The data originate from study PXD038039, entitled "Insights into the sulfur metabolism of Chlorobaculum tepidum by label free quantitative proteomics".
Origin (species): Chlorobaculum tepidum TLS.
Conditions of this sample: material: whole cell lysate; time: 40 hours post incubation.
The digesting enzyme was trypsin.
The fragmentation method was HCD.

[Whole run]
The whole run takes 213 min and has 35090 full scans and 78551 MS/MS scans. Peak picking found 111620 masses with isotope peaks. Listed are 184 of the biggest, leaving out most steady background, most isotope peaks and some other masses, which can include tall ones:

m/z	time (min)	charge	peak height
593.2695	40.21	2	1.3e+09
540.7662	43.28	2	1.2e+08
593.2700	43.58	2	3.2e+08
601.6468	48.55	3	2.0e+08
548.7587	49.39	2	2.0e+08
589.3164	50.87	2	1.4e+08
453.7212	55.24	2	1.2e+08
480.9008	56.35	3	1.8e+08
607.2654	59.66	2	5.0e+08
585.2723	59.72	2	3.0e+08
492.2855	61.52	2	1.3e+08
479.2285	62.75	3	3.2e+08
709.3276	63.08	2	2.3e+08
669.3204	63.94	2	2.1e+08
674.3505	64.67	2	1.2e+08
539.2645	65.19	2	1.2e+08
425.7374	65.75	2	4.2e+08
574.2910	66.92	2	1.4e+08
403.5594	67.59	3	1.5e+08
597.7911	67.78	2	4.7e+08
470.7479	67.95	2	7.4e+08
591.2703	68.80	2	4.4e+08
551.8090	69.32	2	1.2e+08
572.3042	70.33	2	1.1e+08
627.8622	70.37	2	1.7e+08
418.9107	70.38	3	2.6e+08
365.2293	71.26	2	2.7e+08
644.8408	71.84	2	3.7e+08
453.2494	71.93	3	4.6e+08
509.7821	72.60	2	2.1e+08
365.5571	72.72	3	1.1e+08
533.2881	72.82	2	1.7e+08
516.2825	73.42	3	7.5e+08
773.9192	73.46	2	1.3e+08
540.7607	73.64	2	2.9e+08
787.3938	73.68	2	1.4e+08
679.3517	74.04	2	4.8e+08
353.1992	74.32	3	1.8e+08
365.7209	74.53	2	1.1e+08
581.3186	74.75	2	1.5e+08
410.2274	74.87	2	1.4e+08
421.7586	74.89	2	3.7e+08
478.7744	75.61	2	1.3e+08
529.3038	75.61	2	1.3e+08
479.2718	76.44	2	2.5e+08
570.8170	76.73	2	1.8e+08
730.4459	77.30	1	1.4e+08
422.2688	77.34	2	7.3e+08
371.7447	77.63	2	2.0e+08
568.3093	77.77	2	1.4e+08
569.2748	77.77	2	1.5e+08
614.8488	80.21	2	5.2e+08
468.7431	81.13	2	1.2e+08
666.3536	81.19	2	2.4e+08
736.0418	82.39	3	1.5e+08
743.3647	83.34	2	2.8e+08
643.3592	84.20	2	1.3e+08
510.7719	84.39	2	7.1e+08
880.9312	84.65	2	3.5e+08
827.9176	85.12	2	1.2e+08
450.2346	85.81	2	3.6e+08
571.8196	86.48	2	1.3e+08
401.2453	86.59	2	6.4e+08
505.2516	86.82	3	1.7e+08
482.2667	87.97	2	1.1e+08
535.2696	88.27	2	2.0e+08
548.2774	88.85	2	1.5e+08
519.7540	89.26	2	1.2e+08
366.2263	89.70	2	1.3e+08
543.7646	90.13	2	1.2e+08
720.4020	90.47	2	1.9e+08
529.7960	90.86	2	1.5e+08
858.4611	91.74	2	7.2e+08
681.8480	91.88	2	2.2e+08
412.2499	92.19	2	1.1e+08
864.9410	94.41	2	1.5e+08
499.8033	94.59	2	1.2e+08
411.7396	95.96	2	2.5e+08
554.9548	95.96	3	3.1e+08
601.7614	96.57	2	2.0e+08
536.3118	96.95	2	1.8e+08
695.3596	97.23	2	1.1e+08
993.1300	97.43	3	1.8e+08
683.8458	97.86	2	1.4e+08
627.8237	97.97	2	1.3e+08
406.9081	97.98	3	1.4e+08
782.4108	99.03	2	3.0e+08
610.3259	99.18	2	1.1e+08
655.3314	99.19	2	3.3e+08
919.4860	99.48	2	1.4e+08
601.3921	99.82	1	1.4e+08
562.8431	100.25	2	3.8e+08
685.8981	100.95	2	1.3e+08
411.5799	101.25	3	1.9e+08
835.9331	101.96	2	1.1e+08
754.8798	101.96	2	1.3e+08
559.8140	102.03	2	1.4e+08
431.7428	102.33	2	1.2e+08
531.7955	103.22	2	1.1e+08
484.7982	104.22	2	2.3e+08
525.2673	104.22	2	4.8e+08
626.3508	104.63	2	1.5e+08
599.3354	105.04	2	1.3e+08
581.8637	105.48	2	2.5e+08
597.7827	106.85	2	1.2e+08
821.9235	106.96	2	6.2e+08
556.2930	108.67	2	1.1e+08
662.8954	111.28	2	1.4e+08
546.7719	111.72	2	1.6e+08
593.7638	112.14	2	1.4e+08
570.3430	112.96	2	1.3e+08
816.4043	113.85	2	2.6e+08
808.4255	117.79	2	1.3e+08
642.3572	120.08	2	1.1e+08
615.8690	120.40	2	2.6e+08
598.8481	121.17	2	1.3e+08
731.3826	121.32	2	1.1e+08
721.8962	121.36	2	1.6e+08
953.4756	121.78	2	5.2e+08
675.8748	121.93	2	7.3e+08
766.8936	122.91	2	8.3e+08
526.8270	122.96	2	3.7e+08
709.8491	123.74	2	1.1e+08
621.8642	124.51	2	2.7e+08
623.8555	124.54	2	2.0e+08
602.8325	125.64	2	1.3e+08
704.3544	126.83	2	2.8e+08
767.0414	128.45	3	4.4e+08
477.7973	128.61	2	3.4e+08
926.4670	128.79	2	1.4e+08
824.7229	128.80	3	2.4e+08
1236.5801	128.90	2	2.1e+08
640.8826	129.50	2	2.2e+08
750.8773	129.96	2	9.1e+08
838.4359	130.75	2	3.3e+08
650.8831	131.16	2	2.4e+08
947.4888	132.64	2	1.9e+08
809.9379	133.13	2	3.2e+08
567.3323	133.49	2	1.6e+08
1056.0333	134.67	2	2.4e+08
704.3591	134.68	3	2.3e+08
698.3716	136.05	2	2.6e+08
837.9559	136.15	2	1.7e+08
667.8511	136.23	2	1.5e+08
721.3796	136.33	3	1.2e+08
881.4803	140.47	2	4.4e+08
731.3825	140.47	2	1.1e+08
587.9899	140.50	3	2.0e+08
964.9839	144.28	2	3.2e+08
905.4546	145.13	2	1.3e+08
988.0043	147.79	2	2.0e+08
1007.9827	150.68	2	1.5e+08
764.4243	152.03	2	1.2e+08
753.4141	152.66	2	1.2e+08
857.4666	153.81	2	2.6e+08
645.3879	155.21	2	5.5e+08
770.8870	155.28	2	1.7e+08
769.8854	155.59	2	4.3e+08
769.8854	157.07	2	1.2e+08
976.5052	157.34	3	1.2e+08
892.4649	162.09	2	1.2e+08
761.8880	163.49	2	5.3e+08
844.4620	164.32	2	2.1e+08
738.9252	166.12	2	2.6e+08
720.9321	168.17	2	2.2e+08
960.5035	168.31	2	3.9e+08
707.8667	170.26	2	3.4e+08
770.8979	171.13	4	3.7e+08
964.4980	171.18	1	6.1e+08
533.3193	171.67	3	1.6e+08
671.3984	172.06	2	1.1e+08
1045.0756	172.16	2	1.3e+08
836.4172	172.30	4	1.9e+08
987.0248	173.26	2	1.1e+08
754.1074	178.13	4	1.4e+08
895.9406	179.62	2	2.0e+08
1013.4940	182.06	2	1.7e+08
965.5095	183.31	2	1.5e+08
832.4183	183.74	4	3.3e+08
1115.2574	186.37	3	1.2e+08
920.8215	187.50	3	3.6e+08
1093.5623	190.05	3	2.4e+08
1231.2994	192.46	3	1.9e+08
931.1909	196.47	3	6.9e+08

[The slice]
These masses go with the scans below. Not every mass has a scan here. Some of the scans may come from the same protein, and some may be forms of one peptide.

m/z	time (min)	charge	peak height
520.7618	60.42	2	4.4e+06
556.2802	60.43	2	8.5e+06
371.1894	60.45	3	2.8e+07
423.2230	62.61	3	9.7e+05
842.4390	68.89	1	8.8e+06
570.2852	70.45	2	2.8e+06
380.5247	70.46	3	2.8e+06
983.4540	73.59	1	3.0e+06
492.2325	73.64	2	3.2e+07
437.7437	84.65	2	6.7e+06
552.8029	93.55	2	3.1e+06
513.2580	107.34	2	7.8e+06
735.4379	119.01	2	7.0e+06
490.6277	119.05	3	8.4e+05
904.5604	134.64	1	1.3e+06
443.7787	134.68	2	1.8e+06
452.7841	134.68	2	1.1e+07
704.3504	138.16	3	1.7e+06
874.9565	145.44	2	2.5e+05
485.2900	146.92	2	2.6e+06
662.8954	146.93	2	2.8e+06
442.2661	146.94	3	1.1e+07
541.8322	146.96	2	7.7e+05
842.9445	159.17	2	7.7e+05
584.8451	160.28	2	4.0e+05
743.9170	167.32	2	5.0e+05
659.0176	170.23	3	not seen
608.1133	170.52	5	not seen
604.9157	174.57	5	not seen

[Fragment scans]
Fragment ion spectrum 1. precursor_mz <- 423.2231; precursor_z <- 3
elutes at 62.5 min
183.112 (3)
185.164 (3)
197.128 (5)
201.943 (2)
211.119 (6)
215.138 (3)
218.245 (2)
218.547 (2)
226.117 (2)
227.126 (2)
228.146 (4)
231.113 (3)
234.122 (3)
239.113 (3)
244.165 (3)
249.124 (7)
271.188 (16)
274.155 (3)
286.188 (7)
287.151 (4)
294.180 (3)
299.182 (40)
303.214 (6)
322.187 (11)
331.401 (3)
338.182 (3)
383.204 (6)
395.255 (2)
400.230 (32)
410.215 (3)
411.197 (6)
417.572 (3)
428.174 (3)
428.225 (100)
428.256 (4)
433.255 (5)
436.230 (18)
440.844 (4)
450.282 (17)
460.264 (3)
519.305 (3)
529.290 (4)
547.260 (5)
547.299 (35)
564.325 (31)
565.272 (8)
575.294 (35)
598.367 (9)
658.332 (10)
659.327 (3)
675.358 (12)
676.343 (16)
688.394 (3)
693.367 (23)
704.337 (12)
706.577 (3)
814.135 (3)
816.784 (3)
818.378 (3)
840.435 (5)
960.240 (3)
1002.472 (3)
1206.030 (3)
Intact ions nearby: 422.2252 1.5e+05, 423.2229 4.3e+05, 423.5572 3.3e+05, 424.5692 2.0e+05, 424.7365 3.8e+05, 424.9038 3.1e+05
Interpreted peaks: 303.214: y2 +RK; 450.282: y3 +F; 564.325: y4 +N; 693.367: y5 +E; 840.435: y6 +F; 228.146: b2 +RA; 299.182: b3 +A; 428.225: b4 +E; 575.294: b5 +F; 704.337: b6 +E; 818.378: b7 +N; 286.188: y2-NH3; 433.255: y3-NH3; 547.299: y4-NH3; 274.155: y4-NH3 2+; 675.358: y5-H2O; 676.343: y5-NH3; 338.182: y5-H2O 2+; 211.119: b2-NH3; 410.215: b4-H2O; 411.197: b4-NH3; 271.188: a3; 400.230: a4; 547.260: internal ENFR
Ranking:
- RAAEFENFRK, probability 99%
From: Protein GrpE (grpE, Q8KCD7)

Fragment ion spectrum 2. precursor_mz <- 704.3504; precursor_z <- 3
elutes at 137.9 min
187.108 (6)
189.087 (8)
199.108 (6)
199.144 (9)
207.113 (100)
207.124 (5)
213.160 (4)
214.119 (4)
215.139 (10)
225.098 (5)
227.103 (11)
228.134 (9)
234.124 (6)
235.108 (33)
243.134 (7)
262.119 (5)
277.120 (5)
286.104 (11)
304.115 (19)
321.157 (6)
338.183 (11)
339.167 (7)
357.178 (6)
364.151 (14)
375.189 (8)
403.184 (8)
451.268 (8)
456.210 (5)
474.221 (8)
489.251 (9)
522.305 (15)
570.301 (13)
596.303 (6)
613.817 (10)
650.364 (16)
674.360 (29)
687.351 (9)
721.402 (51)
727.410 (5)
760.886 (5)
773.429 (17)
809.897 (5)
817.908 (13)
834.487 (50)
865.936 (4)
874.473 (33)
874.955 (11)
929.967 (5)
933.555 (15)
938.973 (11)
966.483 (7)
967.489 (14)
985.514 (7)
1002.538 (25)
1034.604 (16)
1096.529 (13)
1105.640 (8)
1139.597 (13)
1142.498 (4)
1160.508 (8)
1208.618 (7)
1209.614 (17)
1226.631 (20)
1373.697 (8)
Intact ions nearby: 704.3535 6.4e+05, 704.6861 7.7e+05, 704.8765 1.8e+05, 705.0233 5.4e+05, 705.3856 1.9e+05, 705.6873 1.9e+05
Interpreted peaks: 674.360: y6; 773.429: y7 +V; 874.473: y8 +T; 1002.538: y9 +Q; 1139.597: y10 +H; 570.301: y10 2+; 1226.631: y11 +S; 613.817: y11 2+; 1373.697: y12 +F; 687.351: y12 2+; 760.886: y13 2+ +F; 817.908: y14 2+ +N; 938.973: y16 2+ +EL; 235.108: b2 +SF; 364.151: b3 +E; 985.514: y9-NH3; 1208.618: y11-H2O; 865.936: y15-NH3 2+; 929.967: y16-H2O 2+; 207.113: a2; 187.108: internal VS; 215.139: internal EL-CO; 225.098: internal SH; 228.134: internal LN; 234.124: internal NF-CO; 243.134: internal EL; 262.119: internal NF; 277.120: internal FE; 339.167: internal ELN-H2O; 357.178: internal ELN
Ranking:
- SFELNFFSHQTVSQNAVR, probability 99%
From: Oxidoreductase, short-chain dehydrogenase/reductase family (CT1774, Q8KBL2)
Likely also present: TSDVAGDGTTTATVLAQAIYR, charge 3, m/z 704.36; its peaks: 189.087: b2; 304.115: b3; 338.183: y2; 403.184: b4; 451.268: y3; 474.221: b5; 522.305: y4; 650.364: y5; 721.402: y6; 834.487: y7; 933.555: y8; 1034.604: y9; 1105.640: y10

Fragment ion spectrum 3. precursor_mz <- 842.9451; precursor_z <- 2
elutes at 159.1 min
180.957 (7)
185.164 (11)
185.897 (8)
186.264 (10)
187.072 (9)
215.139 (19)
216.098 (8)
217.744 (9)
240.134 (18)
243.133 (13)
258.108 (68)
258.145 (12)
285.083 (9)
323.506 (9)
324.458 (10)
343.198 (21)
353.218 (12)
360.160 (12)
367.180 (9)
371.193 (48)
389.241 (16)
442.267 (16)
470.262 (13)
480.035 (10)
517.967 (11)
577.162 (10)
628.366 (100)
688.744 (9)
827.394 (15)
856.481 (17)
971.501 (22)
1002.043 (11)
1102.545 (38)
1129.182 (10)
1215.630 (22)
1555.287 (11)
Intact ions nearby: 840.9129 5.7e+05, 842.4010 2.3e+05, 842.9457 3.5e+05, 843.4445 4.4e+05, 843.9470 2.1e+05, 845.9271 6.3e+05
Interpreted peaks: 389.241: y3 +LEK; 628.366: y6 +PAA; 856.481: y8 +ID; 971.501: y9 +D; 1102.545: y10 +M; 1215.630: y11 +I; 258.108: b3 +GAE; 371.193: b4 +I; 470.262: b5 +V; 258.145: y2-H2O; 442.267: y4-H2O; 343.198: a4; 215.139: internal EI-CO; 240.134: internal PAA; 243.133: internal EI; 353.218: internal PAAL; 360.160: internal IMD
Ranking:
- GAEIVIMDIDPAALEK, probability 99%
From: Oxidoreductase, short-chain dehydrogenase/reductase family (CT1774, Q8KBL2)

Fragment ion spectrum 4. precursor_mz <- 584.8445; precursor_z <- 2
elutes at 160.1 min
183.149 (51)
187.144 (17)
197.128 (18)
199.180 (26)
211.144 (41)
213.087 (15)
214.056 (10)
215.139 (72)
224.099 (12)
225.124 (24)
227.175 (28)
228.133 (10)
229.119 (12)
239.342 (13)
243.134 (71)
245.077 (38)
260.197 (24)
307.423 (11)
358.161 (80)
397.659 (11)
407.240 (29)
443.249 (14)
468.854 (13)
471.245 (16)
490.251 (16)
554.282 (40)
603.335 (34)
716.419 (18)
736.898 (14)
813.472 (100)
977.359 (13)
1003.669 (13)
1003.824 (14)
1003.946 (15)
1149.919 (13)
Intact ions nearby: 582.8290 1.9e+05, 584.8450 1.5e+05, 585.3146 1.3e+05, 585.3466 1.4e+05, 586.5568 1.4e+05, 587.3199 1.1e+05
Interpreted peaks: 260.197: y2 +LK; 490.251: y4 +DD; 603.335: y5 +I; 716.419: y6 +L; 813.472: y7 +P; 407.240: y7 2+; 243.134: b2 +EL; 225.124: b2-H2O; 215.139: a2; 183.149: internal LP-CO; 199.180: internal LL-CO; 211.144: internal LP; 227.175: internal LL; 229.119: internal ID; 554.282: internal PLIDD
Ranking:
- ELLPLIDDLK, probability 99%
From: Protein GrpE (grpE, Q8KCD7)

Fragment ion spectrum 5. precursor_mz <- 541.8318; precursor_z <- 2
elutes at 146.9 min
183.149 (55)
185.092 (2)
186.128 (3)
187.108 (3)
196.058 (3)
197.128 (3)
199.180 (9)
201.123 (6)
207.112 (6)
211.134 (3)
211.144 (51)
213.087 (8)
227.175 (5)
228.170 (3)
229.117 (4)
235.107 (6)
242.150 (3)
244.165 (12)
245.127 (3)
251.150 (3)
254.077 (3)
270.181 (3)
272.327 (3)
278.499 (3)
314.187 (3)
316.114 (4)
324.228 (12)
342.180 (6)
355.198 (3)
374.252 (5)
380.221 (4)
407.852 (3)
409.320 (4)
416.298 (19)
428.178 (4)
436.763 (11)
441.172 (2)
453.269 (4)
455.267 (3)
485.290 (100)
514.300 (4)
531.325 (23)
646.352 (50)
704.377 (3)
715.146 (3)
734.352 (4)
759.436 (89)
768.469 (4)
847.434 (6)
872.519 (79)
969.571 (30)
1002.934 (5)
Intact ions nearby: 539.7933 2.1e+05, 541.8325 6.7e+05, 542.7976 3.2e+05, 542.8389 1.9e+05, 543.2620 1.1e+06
Interpreted peaks: 416.298: y3 +LKR; 531.325: y4 +D; 646.352: y5 +D; 759.436: y6 +I; 380.221: y6 2+; 872.519: y7 +L; 436.763: y7 2+; 969.571: y8 +P; 485.290: y8 2+; 211.144: b2 +LP; 324.228: b3 +L; 514.300: y4-NH3; 183.149: a2; 199.180: internal LI-CO; 201.123: internal ID-CO; 227.175: internal LI; 229.117: internal ID
Ranking:
- LPLIDDLKR, probability 99%
From: Protein GrpE (grpE, Q8KCD7)

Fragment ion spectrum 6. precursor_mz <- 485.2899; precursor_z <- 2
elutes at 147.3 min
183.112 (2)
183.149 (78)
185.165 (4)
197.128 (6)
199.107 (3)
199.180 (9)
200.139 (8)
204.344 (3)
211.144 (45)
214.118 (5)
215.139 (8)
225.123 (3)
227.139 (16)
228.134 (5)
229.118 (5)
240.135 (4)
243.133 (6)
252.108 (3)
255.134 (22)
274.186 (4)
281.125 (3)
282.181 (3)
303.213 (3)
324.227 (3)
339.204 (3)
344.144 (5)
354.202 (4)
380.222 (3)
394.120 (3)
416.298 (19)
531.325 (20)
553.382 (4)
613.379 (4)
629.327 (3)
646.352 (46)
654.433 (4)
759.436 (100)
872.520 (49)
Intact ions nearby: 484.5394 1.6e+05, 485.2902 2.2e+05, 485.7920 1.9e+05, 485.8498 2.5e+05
Relative to scan 5, the neutral mass is about 113.08 Da lighter. The peaks in common include that scan's y3, y4, y5, y6, y6 2+ and y7. Moved by the same mass: that scan's b3 to 211.144 (b2 here).
Interpreted peaks: 303.213: y2 +KR; 416.298: y3 +L; 531.325: y4 +D; 646.352: y5 +D; 759.436: y6 +I; 380.222: y6 2+; 872.520: y7 +L; 211.144: b2 +PL; 324.227: b3 +I; 629.327: y5-NH3; 183.149: a2; 229.118: internal ID; 344.144: internal IDD
Ranking:
- PLIDDLKR, probability 99%
From: Protein GrpE (grpE, Q8KCD7)

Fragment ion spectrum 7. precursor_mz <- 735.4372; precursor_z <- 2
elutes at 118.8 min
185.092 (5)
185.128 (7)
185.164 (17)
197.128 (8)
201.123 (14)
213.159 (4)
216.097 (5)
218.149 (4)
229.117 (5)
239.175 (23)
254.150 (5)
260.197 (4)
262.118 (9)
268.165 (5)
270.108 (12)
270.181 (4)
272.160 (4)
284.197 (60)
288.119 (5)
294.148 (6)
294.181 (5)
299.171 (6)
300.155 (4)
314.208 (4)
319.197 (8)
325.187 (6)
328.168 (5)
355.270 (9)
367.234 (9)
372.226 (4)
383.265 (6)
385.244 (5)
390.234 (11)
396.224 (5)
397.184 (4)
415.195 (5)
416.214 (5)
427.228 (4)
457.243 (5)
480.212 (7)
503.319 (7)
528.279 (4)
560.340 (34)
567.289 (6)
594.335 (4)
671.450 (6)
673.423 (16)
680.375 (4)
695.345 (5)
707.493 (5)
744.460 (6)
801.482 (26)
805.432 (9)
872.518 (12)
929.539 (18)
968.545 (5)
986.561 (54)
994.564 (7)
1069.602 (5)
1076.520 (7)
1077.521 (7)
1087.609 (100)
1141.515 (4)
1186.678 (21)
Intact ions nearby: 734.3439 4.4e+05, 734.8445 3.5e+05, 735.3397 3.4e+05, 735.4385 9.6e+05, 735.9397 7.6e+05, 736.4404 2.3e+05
Interpreted peaks: 218.149: y2 +AK; 319.197: y3 +T; 390.234: y4 +A; 503.319: y5 +L; 560.340: y6 +G; 673.423: y7 +I; 744.460: y8 +A; 801.482: y9 +G; 872.518: y10 +A; 929.539: y11 +G; 986.561: y12 +G; 1087.609: y13 +T; 1186.678: y14 +V; 284.197: b3 +VAL; 383.265: b4 +V; 201.123: y2-NH3; 372.226: y4-H2O; 968.545: y12-H2O; 1069.602: y13-H2O; 355.270: a4; 185.128: internal AL; 185.164: internal LV-CO; 213.159: internal LV; 216.097: internal TGG; 299.171: internal GAIG; 314.208: internal LVT; 385.244: internal ALVT
Ranking:
- VALVTGGAGAIGLATAK, probability 99%
From: Oxidoreductase, short-chain dehydrogenase/reductase family (CT1774, Q8KBL2)

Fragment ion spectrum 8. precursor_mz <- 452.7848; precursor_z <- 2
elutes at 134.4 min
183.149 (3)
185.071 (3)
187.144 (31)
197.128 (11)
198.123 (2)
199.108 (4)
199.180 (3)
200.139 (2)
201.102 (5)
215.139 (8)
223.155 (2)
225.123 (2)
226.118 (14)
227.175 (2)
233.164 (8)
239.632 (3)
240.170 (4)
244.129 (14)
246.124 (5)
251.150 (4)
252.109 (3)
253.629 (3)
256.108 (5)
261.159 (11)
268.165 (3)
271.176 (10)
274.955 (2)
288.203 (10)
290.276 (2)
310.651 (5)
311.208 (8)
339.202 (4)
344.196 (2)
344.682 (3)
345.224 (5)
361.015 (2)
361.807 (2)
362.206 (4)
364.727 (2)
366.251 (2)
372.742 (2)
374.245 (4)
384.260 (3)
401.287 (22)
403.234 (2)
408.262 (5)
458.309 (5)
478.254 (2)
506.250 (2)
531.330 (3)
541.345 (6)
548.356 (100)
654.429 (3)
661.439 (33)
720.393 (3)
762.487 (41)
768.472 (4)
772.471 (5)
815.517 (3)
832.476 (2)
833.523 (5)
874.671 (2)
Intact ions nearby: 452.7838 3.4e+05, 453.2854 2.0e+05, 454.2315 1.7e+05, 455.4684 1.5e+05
Interpreted peaks: 288.203: y2 +LR; 401.287: y3 +L; 548.356: y4 +F; 661.439: y5 +L; 762.487: y6 +T; 833.523: y7 +A; 244.129: b3 +AAT; 271.176: y2-NH3; 384.260: y3-NH3; 531.330: y4-NH3; 372.742: y6-H2O 2+; 815.517: y7-H2O; 408.262: y7-H2O 2+; 226.118: b3-H2O; 339.202: b4-H2O; 187.144: internal TL-CO; 197.128: internal TL-H2O; 199.180: internal LL-CO; 215.139: internal TL; 227.175: internal LL; 233.164: internal LF-CO; 261.159: internal LF; 344.196: internal TLF-H2O; 362.206: internal TLF; 374.245: internal LFL
Ranking:
- AATLFLLR, probability 99%
From: Oxidoreductase, short-chain dehydrogenase/reductase family (CT1774, Q8KBL2)

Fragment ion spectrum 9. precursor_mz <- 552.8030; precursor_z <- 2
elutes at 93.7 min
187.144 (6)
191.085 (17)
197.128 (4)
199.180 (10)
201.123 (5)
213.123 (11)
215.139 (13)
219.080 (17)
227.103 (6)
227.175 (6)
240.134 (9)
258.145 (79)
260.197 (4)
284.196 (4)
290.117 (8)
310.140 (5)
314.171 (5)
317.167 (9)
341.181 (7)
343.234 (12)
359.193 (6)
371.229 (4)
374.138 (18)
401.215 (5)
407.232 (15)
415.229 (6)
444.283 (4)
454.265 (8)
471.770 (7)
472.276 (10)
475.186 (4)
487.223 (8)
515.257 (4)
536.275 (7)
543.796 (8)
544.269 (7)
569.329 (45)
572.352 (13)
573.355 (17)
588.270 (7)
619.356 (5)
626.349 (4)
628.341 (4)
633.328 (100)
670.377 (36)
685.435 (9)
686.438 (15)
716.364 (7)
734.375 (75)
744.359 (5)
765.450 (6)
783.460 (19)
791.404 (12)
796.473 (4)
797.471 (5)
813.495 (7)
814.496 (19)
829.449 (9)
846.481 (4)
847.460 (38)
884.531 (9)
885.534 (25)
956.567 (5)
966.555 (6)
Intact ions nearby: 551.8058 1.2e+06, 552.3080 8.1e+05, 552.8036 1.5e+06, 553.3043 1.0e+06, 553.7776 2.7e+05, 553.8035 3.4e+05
Interpreted peaks: 260.197: y2 +IK; 407.232: y3 +M[+15.9949]; 536.275: y4 +E; 633.328: y5 +P; 317.167: y5 2+; 734.375: y6 +T; 847.460: y7 +L; 258.145: b3 +SGL; 371.229: b4 +L; 472.276: b5 +T; 569.329: b6 +P; 670.377: y6-CH4SO; 716.364: y6-H2O; 783.460: y7-CH4SO; 829.449: y7-H2O; 415.229: y7-H2O 2+; 471.770: y8-H2O 2+; 240.134: b3-H2O; 454.265: b5-H2O; 343.234: a4; 444.283: a5; 543.796: p-H2O 2+; 187.144: internal LT-CO; 197.128: internal LT-H2O; 199.180: internal LL-CO; 215.139: internal LT; 227.103: internal PE; 227.175: internal LL; 284.196: internal GLL; 374.138: internal PEM[+15.9949]; 475.186: internal TPEM[+15.9949]; 487.223: internal PEM[+15.9949]I
Ranking:
- SGLLTPEM[+15.9949]IK, probability 99%
From: Oxidoreductase, short-chain dehydrogenase/reductase family (CT1774, Q8KBL2)
Likely also present: M[+15.9949]AAQIANVLR, charge 2, m/z 551.81; its peaks: 219.080: b2; 290.117: b3; 572.352: y5; 685.435: y6; 813.495: y7; 884.531: y8

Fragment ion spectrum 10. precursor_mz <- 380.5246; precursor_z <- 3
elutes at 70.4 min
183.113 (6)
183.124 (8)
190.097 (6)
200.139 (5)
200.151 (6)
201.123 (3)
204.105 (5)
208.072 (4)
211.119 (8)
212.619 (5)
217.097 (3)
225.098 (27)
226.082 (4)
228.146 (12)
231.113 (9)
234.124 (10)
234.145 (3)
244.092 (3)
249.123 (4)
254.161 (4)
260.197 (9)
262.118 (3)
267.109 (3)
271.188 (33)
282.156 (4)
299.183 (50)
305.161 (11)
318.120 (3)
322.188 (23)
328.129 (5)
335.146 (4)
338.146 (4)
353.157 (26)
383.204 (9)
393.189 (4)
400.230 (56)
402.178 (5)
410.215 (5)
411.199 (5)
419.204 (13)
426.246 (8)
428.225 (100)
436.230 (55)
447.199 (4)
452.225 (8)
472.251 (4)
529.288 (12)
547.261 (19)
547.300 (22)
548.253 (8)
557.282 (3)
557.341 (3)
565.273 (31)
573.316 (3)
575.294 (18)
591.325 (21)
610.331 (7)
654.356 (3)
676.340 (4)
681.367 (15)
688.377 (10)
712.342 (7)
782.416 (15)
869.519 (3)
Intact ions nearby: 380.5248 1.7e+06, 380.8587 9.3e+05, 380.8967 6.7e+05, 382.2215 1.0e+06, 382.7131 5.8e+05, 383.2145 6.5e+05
Compared with scan 1, this peptide measures about 128.10 Da lighter. Shared peaks include that scan's b2, b3, b4 and b5. Moved by the same mass: that scan's y3 to 322.188 (y2 here), y4 to 436.230 (y3 here), y5 to 565.273 (y4 here), y6 to 712.342 (y5 here).
Interpreted peaks: 322.188: y2 +FR; 436.230: y3 +N; 565.273: y4 +E; 712.342: y5 +F; 228.146: b2 +RA; 299.183: b3 +A; 428.225: b4 +E; 575.294: b5 +F; 305.161: y2-NH3; 419.204: y3-NH3; 547.261: y4-H2O; 211.119: b2-NH3; 282.156: b3-NH3; 410.215: b4-H2O; 411.199: b4-NH3; 557.282: b5-H2O; 200.151: a2; 271.188: a3; 400.230: a4; 547.300: a5; 226.082: internal EN-H2O; 234.124: internal NF-CO; 244.092: internal EN; 262.118: internal NF
Ranking:
- RAAEFENFR, probability 99%
From: Protein GrpE (grpE, Q8KCD7)

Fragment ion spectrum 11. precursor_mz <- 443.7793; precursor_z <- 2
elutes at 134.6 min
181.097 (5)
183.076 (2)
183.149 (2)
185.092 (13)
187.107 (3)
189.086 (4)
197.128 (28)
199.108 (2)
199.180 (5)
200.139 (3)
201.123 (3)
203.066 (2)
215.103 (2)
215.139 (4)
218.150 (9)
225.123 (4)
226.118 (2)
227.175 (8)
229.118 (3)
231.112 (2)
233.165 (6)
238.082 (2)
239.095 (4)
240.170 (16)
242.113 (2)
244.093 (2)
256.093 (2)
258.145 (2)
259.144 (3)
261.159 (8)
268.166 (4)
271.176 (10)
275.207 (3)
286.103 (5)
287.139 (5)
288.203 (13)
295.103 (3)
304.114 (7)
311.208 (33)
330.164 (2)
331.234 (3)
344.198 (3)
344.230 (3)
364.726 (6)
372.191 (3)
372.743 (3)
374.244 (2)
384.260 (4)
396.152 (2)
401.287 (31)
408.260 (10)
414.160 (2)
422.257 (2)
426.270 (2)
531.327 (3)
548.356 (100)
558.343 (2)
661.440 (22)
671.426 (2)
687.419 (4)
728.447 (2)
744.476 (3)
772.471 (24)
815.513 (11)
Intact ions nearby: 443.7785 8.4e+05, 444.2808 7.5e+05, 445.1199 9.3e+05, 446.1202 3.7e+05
Relative to scan 8, this peptide measures about 18.01 Da lighter. Recurring here: scan 8's y2, y3, y4 and y5. Moved by the same mass: that scan's b3 to 226.118, y6 to 744.476, y7 to 815.513.
Interpreted peaks: 288.203: y2 +LR; 401.287: y3 +L; 548.356: y4 +F; 661.440: y5 +L; 744.476: y6 +T[-18.0106]; 372.743: y6 2+; 815.513: y7 +A; 408.260: y7 2+; 226.118: b3 +AAT[-18.0106]; 271.176: y2-NH3; 384.260: y3-NH3; 531.327: y4-NH3; 197.128: internal T[-18.0106]L; 199.180: internal LL-CO; 227.175: internal LL; 233.165: internal LF-CO; 261.159: internal LF; 268.166: internal AT[-18.0106]L; 344.198: internal T[-18.0106]LF; 374.244: internal LFL
Ranking:
- AAT[-18.0106]LFLLR, probability 90%
From: Oxidoreductase, short-chain dehydrogenase/reductase family (CT1774, Q8KBL2)

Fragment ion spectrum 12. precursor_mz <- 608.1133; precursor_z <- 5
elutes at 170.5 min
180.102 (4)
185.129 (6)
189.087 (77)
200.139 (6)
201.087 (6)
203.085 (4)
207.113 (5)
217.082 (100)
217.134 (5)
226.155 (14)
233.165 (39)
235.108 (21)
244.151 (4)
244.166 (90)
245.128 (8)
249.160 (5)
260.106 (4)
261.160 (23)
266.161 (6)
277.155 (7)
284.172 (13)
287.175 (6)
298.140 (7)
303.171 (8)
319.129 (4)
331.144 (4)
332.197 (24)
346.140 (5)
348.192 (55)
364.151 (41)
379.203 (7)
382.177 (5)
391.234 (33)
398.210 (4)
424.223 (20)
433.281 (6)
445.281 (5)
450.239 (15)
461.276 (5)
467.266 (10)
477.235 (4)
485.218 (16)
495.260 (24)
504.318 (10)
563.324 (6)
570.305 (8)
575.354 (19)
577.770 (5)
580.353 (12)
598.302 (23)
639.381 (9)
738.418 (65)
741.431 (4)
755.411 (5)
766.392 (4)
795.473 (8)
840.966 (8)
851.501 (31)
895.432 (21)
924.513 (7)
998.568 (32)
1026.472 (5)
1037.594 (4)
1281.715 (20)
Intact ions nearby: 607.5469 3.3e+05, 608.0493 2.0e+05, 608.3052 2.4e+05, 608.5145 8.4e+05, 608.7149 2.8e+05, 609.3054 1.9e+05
Interpreted peaks: 284.172: y2 +HK; 639.381: y5 +ELI; 795.473: y7 +GV; 924.513: y8 +E; 1037.594: y9 +I; 1281.715: y11 +PF; 840.966: y15 2+; 485.218: b4; 598.302: b5 +I; 766.392: b7 +PA; 895.432: b8 +E; 1026.472: b9 +M; 577.770: b10 2+ +Q; 266.161: y2-H2O; 570.305: a5
Ranking:
- LM[+15.9949]SHIPAEMQAMAEAKPFIEGVELIHK, probability 90%
From: Protein GrpE (grpE, Q8KCD7)

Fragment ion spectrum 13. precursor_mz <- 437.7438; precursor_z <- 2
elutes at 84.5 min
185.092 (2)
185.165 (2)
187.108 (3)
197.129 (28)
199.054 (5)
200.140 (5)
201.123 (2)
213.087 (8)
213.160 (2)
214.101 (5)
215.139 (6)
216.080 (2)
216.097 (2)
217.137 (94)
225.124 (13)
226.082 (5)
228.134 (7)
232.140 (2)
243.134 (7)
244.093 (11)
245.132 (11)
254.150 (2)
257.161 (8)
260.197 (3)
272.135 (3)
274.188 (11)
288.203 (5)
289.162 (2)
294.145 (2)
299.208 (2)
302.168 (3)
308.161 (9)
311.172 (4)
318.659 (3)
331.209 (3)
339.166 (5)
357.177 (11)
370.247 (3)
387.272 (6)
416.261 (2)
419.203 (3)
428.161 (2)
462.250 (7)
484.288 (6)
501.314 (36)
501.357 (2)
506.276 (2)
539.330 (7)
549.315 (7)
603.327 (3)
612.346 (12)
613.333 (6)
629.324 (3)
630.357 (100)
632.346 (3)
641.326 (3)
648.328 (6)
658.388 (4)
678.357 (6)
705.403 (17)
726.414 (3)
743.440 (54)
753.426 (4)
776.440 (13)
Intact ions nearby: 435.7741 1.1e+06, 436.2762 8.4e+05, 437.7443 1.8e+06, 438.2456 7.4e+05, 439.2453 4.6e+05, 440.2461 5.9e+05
Interpreted peaks: 274.188: y2 +VR; 387.272: y3 +I; 501.314: y4 +N; 630.357: y5 +E; 743.440: y6 +L; 245.132: b2 +ML; 257.161: y2-NH3; 370.247: y3-NH3; 484.288: y4-NH3; 612.346: y5-H2O; 613.333: y5-NH3; 726.414: y6-NH3; 217.137: a2; 185.165: internal IV-CO; 213.160: internal IV; 215.139: internal LE-CO; 216.097: internal EN-CO; 225.124: internal LE-H2O; 226.082: internal EN-H2O; 243.134: internal LE; 244.093: internal EN; 339.166: internal LEN-H2O; 357.177: internal LEN
Ranking:
- MLENIVR, probability 99%
From: Protein GrpE (grpE, Q8KCD7)
Likely also present: VAGVIFNR, charge 2, m/z 438.26; its peaks: 228.134: b3; 289.162: y2; 549.315: y4; 705.403: y6; 776.440: y7

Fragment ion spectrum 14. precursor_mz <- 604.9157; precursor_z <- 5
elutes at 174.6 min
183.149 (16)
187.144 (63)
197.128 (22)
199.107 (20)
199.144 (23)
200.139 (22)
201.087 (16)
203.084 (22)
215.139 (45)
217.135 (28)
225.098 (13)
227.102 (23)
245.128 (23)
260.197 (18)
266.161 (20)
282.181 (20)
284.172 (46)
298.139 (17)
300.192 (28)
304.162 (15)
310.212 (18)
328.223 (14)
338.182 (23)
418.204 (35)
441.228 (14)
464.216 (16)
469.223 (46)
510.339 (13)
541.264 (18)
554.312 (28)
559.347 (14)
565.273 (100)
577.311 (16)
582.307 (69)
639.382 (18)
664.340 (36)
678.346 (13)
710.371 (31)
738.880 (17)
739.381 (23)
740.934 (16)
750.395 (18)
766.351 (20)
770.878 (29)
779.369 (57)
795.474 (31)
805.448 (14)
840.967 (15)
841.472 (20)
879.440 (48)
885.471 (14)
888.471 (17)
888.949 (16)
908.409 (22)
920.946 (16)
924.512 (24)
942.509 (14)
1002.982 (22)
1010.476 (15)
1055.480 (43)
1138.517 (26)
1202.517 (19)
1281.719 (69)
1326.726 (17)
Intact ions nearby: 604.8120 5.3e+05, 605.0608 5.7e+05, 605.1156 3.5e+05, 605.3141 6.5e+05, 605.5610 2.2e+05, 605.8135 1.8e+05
Compared with scan 12, this peptide measures about 15.99 Da lighter. Shared peaks include that scan's y2, y5, y7, y8, y11 and y15 2+. Shifted by that mass: that scan's b4 to 469.223, b5 to 582.307, b7 to 750.395, b8 to 879.440, b9 to 1010.476.
Interpreted peaks: 284.172: y2 +HK; 510.339: y4 +LI; 639.382: y5 +E; 795.474: y7 +GV; 924.512: y8 +E; 1281.719: y11 +PFI; 740.934: y13 2+ +AK; 805.448: y14 2+ +E; 840.967: y15 2+ +A; 245.128: b2 +LM; 469.223: b4 +SH; 582.307: b5 +I; 750.395: b7 +PA; 879.440: b8 +E; 1010.476: b9 +M; 266.161: y2-H2O; 217.135: a2; 441.228: a4; 554.312: a5; 282.181: internal IPA; 298.139: internal PAE; 338.182: internal SHI; 841.472: y15 2+ iso1
Ranking:
- LMSHIPAEMQAMAEAKPFIEGVELIHK, probability 99%
From: Protein GrpE (grpE, Q8KCD7)

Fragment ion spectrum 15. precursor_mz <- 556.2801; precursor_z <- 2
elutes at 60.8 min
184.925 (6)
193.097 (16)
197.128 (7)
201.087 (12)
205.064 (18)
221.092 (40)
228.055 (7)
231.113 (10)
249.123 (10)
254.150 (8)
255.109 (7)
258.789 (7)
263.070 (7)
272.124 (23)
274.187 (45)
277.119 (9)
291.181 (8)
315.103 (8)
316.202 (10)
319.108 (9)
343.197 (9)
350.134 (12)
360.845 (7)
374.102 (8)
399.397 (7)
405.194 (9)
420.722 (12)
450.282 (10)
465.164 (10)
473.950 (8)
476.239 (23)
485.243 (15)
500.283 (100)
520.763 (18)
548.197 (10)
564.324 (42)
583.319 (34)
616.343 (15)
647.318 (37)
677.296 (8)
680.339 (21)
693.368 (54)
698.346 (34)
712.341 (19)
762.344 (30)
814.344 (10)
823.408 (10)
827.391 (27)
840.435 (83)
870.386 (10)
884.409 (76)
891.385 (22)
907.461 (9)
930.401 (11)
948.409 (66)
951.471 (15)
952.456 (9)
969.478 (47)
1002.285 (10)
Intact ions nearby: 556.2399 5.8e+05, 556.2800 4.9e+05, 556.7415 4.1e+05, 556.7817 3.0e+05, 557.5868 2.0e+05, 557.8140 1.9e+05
Compared with scan 1, the neutral mass is about 156.10 Da lighter. Shared peaks include that scan's y3, y4, y5 and y6. Moved by the same mass: that scan's b4 to 272.124 (b3 here).
Interpreted peaks: 450.282: y3 +FRK; 564.324: y4 +N; 693.368: y5 +E; 840.435: y6 +F; 420.722: y6 2+; 969.478: y7 +E; 485.243: y7 2+; 520.763: y8 2+ +A; 272.124: b3 +AAE; 823.408: y6-NH3; 951.471: y7-H2O; 952.456: y7-NH3; 476.239: y7-H2O 2+
Ranking:
- AAEFENFRK, probability 99%
From: Protein GrpE (grpE, Q8KCD7)
Likely also present: YGEDM[+15.9949]PEVR, charge 2, m/z 556.24; its peaks: 221.092: b2; 274.187: y2; 350.134: b3; 465.164: b4; 500.283: y4; 647.318: y5; 762.344: y6; 891.385: y7; 948.409: y8

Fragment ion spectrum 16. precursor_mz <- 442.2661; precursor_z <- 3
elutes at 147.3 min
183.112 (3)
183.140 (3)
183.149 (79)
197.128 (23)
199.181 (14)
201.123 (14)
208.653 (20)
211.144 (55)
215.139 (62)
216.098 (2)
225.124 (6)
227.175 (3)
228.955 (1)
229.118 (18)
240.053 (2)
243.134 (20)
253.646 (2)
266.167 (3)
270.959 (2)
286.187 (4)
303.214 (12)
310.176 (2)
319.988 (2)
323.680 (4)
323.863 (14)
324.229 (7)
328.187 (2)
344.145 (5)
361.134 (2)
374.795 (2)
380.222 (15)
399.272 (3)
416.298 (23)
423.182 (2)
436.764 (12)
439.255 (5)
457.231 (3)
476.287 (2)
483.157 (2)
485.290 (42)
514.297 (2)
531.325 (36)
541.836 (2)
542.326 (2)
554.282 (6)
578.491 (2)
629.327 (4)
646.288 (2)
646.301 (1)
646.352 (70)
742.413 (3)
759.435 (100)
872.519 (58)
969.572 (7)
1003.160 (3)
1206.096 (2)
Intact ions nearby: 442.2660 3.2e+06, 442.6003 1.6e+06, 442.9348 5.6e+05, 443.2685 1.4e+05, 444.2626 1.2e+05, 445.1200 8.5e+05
Relative to scan 4, the neutral mass is about 156.10 Da heavier. Shared peaks include that scan's b2. Moved by the same mass: scan 4's y2 to 416.298 (y3 here), y4 to 646.352 (y5 here), y5 to 759.435 (y6 here), y6 to 872.519 (y7 here), y7 to 969.572 (y8 here).
Interpreted peaks: 303.214: y2 +KR; 416.298: y3 +L; 208.653: y3 2+; 531.325: y4 +D; 266.167: y4 2+; 646.352: y5 +D; 323.680: y5 2+; 759.435: y6 +I; 380.222: y6 2+; 872.519: y7 +L; 436.764: y7 2+; 969.572: y8 +P; 485.290: y8 2+; 323.863: y8 3+; 541.836: y9 2+ +L; 243.134: b2 +EL; 286.187: y2-NH3; 399.272: y3-NH3; 514.297: y4-NH3; 629.327: y5-NH3; 742.413: y6-NH3; 476.287: y8-H2O 2+; 225.124: b2-H2O; 215.139: a2; 183.149: internal LP-CO; 199.181: internal LL-CO; 201.123: internal ID-CO; 211.144: internal LP; 227.175: internal LL; 229.118: internal ID; 324.229: internal LLP; 344.145: internal IDD; 439.255: internal PLID; 457.231: internal LIDD; 554.282: internal PLIDD
Ranking:
- ELLPLIDDLKR, probability 99%
From: Protein GrpE (grpE, Q8KCD7)

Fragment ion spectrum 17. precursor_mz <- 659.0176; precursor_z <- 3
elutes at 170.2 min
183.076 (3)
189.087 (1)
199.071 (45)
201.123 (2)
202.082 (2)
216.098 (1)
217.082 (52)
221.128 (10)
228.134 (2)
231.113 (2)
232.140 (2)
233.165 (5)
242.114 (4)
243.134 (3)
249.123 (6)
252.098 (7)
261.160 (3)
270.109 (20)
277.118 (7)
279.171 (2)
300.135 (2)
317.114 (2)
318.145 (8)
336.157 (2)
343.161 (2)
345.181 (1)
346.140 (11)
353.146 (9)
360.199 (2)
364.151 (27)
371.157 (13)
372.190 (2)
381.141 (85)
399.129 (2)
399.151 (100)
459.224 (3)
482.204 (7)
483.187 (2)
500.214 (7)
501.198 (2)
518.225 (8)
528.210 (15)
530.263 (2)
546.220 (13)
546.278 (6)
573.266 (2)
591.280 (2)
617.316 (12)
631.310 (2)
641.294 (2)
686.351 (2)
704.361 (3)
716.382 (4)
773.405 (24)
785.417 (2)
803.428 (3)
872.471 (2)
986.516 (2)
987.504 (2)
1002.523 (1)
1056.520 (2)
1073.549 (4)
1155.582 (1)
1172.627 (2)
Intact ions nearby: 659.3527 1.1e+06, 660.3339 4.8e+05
Interpreted peaks: 232.140: y2 +GR; 360.199: y3 +Q; 546.278: y4 +W; 617.316: y5 +A; 716.382: y6 +V; 773.405: y7 +G; 872.471: y8 +V; 986.516: y9 +N; 1073.549: y10 +S; 1172.627: y11 +V; 249.123: b2 +TF; 591.280: b6; 704.361: b7 +I; 803.428: b8 +V; 1056.520: y10-NH3; 1155.582: y11-NH3; 231.113: b2-H2O; 573.266: b6-H2O; 686.351: b7-H2O; 785.417: b8-H2O; 221.128: a2
Ranking:
- TFGGLDIVVSNVGVAWQGR, probability 99%
From: Oxidoreductase, short-chain dehydrogenase/reductase family (CT1774, Q8KBL2)

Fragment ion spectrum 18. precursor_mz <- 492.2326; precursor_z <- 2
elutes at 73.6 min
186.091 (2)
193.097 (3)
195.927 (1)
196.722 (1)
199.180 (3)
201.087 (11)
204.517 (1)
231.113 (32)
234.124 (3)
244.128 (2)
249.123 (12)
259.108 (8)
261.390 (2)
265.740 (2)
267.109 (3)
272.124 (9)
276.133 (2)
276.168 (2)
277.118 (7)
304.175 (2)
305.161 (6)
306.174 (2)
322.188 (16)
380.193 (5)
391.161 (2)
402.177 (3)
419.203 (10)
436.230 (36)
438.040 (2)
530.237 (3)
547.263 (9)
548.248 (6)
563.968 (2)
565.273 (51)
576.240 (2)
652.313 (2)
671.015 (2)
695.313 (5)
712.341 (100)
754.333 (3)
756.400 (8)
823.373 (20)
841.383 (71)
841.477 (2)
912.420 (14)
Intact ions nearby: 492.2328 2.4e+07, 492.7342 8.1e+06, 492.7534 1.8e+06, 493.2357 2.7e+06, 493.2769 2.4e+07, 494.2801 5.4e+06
Relative to scan 15, the neutral mass is about 128.09 Da lighter. Recurring here: that scan's b3. Moved by the same mass: scan 15's y3 to 322.188 (y2 here), y4 to 436.230 (y3 here), y5 to 565.273 (y4 here), y6 to 712.341 (y5 here), y7 to 841.383 (y6 here).
Interpreted peaks: 322.188: y2 +FR; 436.230: y3 +N; 565.273: y4 +E; 712.341: y5 +F; 841.383: y6 +E; 912.420: y7 +A; 272.124: b3 +AAE; 304.175: y2-H2O; 305.161: y2-NH3; 419.203: y3-NH3; 547.263: y4-H2O; 548.248: y4-NH3; 695.313: y5-NH3; 823.373: y6-H2O; 244.128: a3; 201.087: internal AE; 249.123: internal EF-CO; 259.108: internal EF-H2O; 277.118: internal EF; 391.161: internal FEN
Ranking:
- AAEFENFR, probability 99%
From: Protein GrpE (grpE, Q8KCD7)

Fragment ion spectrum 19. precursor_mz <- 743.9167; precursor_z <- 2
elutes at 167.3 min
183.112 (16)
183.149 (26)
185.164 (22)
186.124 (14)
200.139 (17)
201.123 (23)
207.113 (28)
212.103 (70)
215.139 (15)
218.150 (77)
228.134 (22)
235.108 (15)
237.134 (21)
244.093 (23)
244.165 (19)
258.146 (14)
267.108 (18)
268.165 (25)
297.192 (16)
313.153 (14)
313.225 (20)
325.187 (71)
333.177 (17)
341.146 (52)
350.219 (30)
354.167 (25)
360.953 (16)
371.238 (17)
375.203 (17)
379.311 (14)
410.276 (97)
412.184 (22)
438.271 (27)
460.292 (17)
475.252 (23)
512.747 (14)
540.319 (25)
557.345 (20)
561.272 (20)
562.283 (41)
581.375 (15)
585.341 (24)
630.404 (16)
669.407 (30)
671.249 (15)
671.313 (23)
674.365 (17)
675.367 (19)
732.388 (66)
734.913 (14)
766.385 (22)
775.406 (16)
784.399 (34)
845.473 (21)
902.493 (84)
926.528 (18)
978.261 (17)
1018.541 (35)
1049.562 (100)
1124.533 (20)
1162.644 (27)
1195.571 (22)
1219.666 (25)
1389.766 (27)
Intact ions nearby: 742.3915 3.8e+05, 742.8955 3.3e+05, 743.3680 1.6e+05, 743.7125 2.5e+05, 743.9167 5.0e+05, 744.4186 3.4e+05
Interpreted peaks: 218.150: y2 +AK; 333.177: y3 +D; 475.252: y5 +AA; 562.283: y6 +S; 675.367: y7 +L; 732.388: y8 +G; 845.473: y9 +L; 902.493: y10 +G; 1049.562: y11 +F; 1162.644: y12 +L; 1219.666: y13 +G; 1389.766: y15 +GL; 268.165: b3 +PGL; 325.187: b4 +G; 438.271: b5 +L; 585.341: b6 +F; 200.139: y2-H2O; 201.123: y2-NH3; 297.192: a4; 410.276: a5; 557.345: a6; 734.913: p-H2O 2+; 228.134: internal GLG; 258.146: internal GLS; 375.203: internal GLFG
Ranking:
- PGLGLFGLGLSAADAK, probability 99%
From: Oxidoreductase, short-chain dehydrogenase/reductase family (CT1774, Q8KBL2)

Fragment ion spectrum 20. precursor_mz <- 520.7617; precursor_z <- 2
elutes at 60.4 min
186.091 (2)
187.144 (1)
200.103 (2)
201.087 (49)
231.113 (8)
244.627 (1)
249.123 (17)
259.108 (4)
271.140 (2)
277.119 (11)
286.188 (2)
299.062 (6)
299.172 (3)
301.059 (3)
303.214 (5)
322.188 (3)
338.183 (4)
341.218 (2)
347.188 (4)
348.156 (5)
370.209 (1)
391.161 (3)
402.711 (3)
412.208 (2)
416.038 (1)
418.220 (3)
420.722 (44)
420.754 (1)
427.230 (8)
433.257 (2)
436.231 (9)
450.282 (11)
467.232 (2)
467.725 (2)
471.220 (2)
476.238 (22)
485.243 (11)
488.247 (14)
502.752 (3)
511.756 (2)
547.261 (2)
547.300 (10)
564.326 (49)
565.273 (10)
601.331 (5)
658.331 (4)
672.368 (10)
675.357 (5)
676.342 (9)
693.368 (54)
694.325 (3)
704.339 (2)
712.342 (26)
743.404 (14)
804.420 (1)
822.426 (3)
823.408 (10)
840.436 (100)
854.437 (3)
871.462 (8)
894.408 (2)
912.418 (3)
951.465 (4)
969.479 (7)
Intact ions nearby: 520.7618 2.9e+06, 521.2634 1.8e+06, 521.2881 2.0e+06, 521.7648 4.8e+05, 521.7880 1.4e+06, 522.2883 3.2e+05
Relative to scan 15, the neutral mass is about 71.04 Da lighter. The two peak together, so the shorter may have broken off the longer in the ion source. Recurring here: that scan's y3, y4, y5, y6, y6 2+, y7 and y7 2+. Shifted by that mass: that scan's b3 to 201.087 (b2 here).
Interpreted peaks: 303.214: y2 +RK; 450.282: y3 +F; 564.326: y4 +N; 693.368: y5 +E; 347.188: y5 2+; 840.436: y6 +F; 420.722: y6 2+; 969.479: y7 +E; 485.243: y7 2+; 201.087: b2 +AE; 348.156: b3 +F; 894.408: b7; 286.188: y2-NH3; 433.257: y3-NH3; 547.300: y4-NH3; 675.357: y5-H2O; 676.342: y5-NH3; 338.183: y5-H2O 2+; 822.426: y6-H2O; 823.408: y6-NH3; 412.208: y6-NH3 2+; 951.465: y7-H2O; 476.238: y7-H2O 2+; 511.756: p-H2O 2+; 249.123: internal EF-CO; 259.108: internal EF-H2O; 277.119: internal EF; 391.161: internal FEN; 418.220: internal NFR; 547.261: internal ENFR
Ranking:
- AEFENFRK, probability 99%
From: Protein GrpE (grpE, Q8KCD7)

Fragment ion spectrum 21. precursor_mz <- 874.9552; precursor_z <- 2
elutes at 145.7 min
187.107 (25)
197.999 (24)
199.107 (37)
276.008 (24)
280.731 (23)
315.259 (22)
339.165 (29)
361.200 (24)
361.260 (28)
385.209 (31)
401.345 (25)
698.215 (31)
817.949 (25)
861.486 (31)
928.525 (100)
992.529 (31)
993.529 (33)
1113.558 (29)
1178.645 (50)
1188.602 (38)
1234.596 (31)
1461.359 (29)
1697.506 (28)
Interpreted peaks: -
Ranking: not identified

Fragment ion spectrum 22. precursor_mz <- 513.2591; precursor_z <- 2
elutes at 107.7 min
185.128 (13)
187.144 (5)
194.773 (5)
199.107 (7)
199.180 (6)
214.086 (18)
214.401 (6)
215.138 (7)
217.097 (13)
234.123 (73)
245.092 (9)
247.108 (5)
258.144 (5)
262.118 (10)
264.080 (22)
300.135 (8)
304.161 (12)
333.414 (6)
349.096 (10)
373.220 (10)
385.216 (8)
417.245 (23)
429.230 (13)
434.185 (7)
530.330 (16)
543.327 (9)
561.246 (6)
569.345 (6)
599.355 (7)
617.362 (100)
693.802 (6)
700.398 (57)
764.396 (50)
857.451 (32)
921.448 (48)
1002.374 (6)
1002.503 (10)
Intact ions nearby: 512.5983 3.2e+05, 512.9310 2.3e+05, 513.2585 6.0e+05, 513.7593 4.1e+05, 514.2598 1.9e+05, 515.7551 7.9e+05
Interpreted peaks: 304.161: y2 +ER; 417.245: y3 +L; 530.330: y4 +L; 617.362: y5 +S; 764.396: y6 +M[+15.9949]; 262.118: b2 +NF; 599.355: y5-H2O; 700.398: y6-CH4SO; 245.092: b2-NH3; 234.123: a2
Ranking:
- NFM[+15.9949]SLLER, probability 99%
From: Protein GrpE (grpE, Q8KCD7)

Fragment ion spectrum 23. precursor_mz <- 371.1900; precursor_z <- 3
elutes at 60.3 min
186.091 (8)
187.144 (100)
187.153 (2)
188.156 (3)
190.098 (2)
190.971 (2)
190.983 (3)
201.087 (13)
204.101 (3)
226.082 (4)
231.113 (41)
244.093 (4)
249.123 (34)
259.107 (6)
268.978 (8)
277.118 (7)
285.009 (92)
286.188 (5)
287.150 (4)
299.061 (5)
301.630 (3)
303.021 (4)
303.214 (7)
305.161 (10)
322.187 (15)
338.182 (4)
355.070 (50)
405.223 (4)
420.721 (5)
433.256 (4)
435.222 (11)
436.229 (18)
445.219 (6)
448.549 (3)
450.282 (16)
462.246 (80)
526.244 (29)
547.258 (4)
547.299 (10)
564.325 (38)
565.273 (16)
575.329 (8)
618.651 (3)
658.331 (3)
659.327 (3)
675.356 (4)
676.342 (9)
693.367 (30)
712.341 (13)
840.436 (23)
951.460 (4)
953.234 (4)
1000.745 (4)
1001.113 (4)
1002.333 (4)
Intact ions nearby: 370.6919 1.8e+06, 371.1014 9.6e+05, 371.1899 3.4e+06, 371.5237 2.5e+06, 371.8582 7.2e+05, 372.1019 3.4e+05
The same neutral mass as scan 15, in a different charge state. Shared peaks include that scan's y3, y4, y5, y6 and y6 2+.
Interpreted peaks: 303.214: y2 +RK; 450.282: y3 +F; 564.325: y4 +N; 693.367: y5 +E; 840.436: y6 +F; 420.721: y6 2+; 286.188: y2-NH3; 433.256: y3-NH3; 547.299: y4-NH3; 675.356: y5-H2O; 676.342: y5-NH3; 338.182: y5-H2O 2+; 951.460: y7-H2O
Ranking:
- AAEFENFRK, probability 99%
From: Protein GrpE (grpE, Q8KCD7)

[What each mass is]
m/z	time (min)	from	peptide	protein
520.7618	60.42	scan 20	AEFENFRK	grpE
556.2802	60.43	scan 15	AAEFENFRK	grpE
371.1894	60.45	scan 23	AAEFENFRK	grpE
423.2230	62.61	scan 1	RAAEFENFRK	grpE
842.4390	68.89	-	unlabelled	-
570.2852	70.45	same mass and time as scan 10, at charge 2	RAAEFENFR	grpE
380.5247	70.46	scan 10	RAAEFENFR	grpE
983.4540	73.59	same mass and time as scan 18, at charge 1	AAEFENFR	grpE
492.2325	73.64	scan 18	AAEFENFR	grpE
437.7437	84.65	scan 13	MLENIVR	grpE
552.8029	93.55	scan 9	SGLLTPEM[+15.9949]IK	Oxidoreductase, short-chain dehydrogenase/reductase family (Q8KBL2)
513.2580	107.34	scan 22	NFM[+15.9949]SLLER	grpE
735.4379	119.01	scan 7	VALVTGGAGAIGLATAK	Oxidoreductase, short-chain dehydrogenase/reductase family (Q8KBL2)
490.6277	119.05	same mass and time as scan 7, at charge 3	VALVTGGAGAIGLATAK	Oxidoreductase, short-chain dehydrogenase/reductase family (Q8KBL2)
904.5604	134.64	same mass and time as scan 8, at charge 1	AATLFLLR	Oxidoreductase, short-chain dehydrogenase/reductase family (Q8KBL2)
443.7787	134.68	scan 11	AAT[-18.0106]LFLLR	Oxidoreductase, short-chain dehydrogenase/reductase family (Q8KBL2)
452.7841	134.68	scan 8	AATLFLLR	Oxidoreductase, short-chain dehydrogenase/reductase family (Q8KBL2)
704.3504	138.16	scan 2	SFELNFFSHQTVSQNAVR	Oxidoreductase, short-chain dehydrogenase/reductase family (Q8KBL2)
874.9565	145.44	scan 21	unlabelled	-
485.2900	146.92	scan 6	PLIDDLKR	grpE
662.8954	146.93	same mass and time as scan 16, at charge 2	ELLPLIDDLKR	grpE
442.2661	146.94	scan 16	ELLPLIDDLKR	grpE
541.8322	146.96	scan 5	LPLIDDLKR	grpE
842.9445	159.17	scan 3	GAEIVIMDIDPAALEK	Oxidoreductase, short-chain dehydrogenase/reductase family (Q8KBL2)
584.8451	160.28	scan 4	ELLPLIDDLK	grpE
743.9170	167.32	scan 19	PGLGLFGLGLSAADAK	Oxidoreductase, short-chain dehydrogenase/reductase family (Q8KBL2)
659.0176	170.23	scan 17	TFGGLDIVVSNVGVAWQGR	Oxidoreductase, short-chain dehydrogenase/reductase family (Q8KBL2)
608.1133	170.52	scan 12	LM[+15.9949]SHIPAEMQAMAEAKPFIEGVELIHK	grpE
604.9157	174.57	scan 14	LMSHIPAEMQAMAEAKPFIEGVELIHK	grpE

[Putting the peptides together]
- Scans 1, 4, 5, 6, 10, 12, 13, 14, 15, 16, 18, 20, 22 and 23: 12 peptides of Protein GrpE (grpE, Q8KCD7). These scans cover residues 62-71 and 84-136 of its 194 residues.
- Scans 2, 3, 7, 8, 9, 11, 17 and 19: 7 peptides of Oxidoreductase, short-chain dehydrogenase/reductase family (CT1774, Q8KBL2). These scans cover residues 376-391, 447-463, 469-484, 516-534, 546-563, 597-604 and 627-636 of its 694 residues.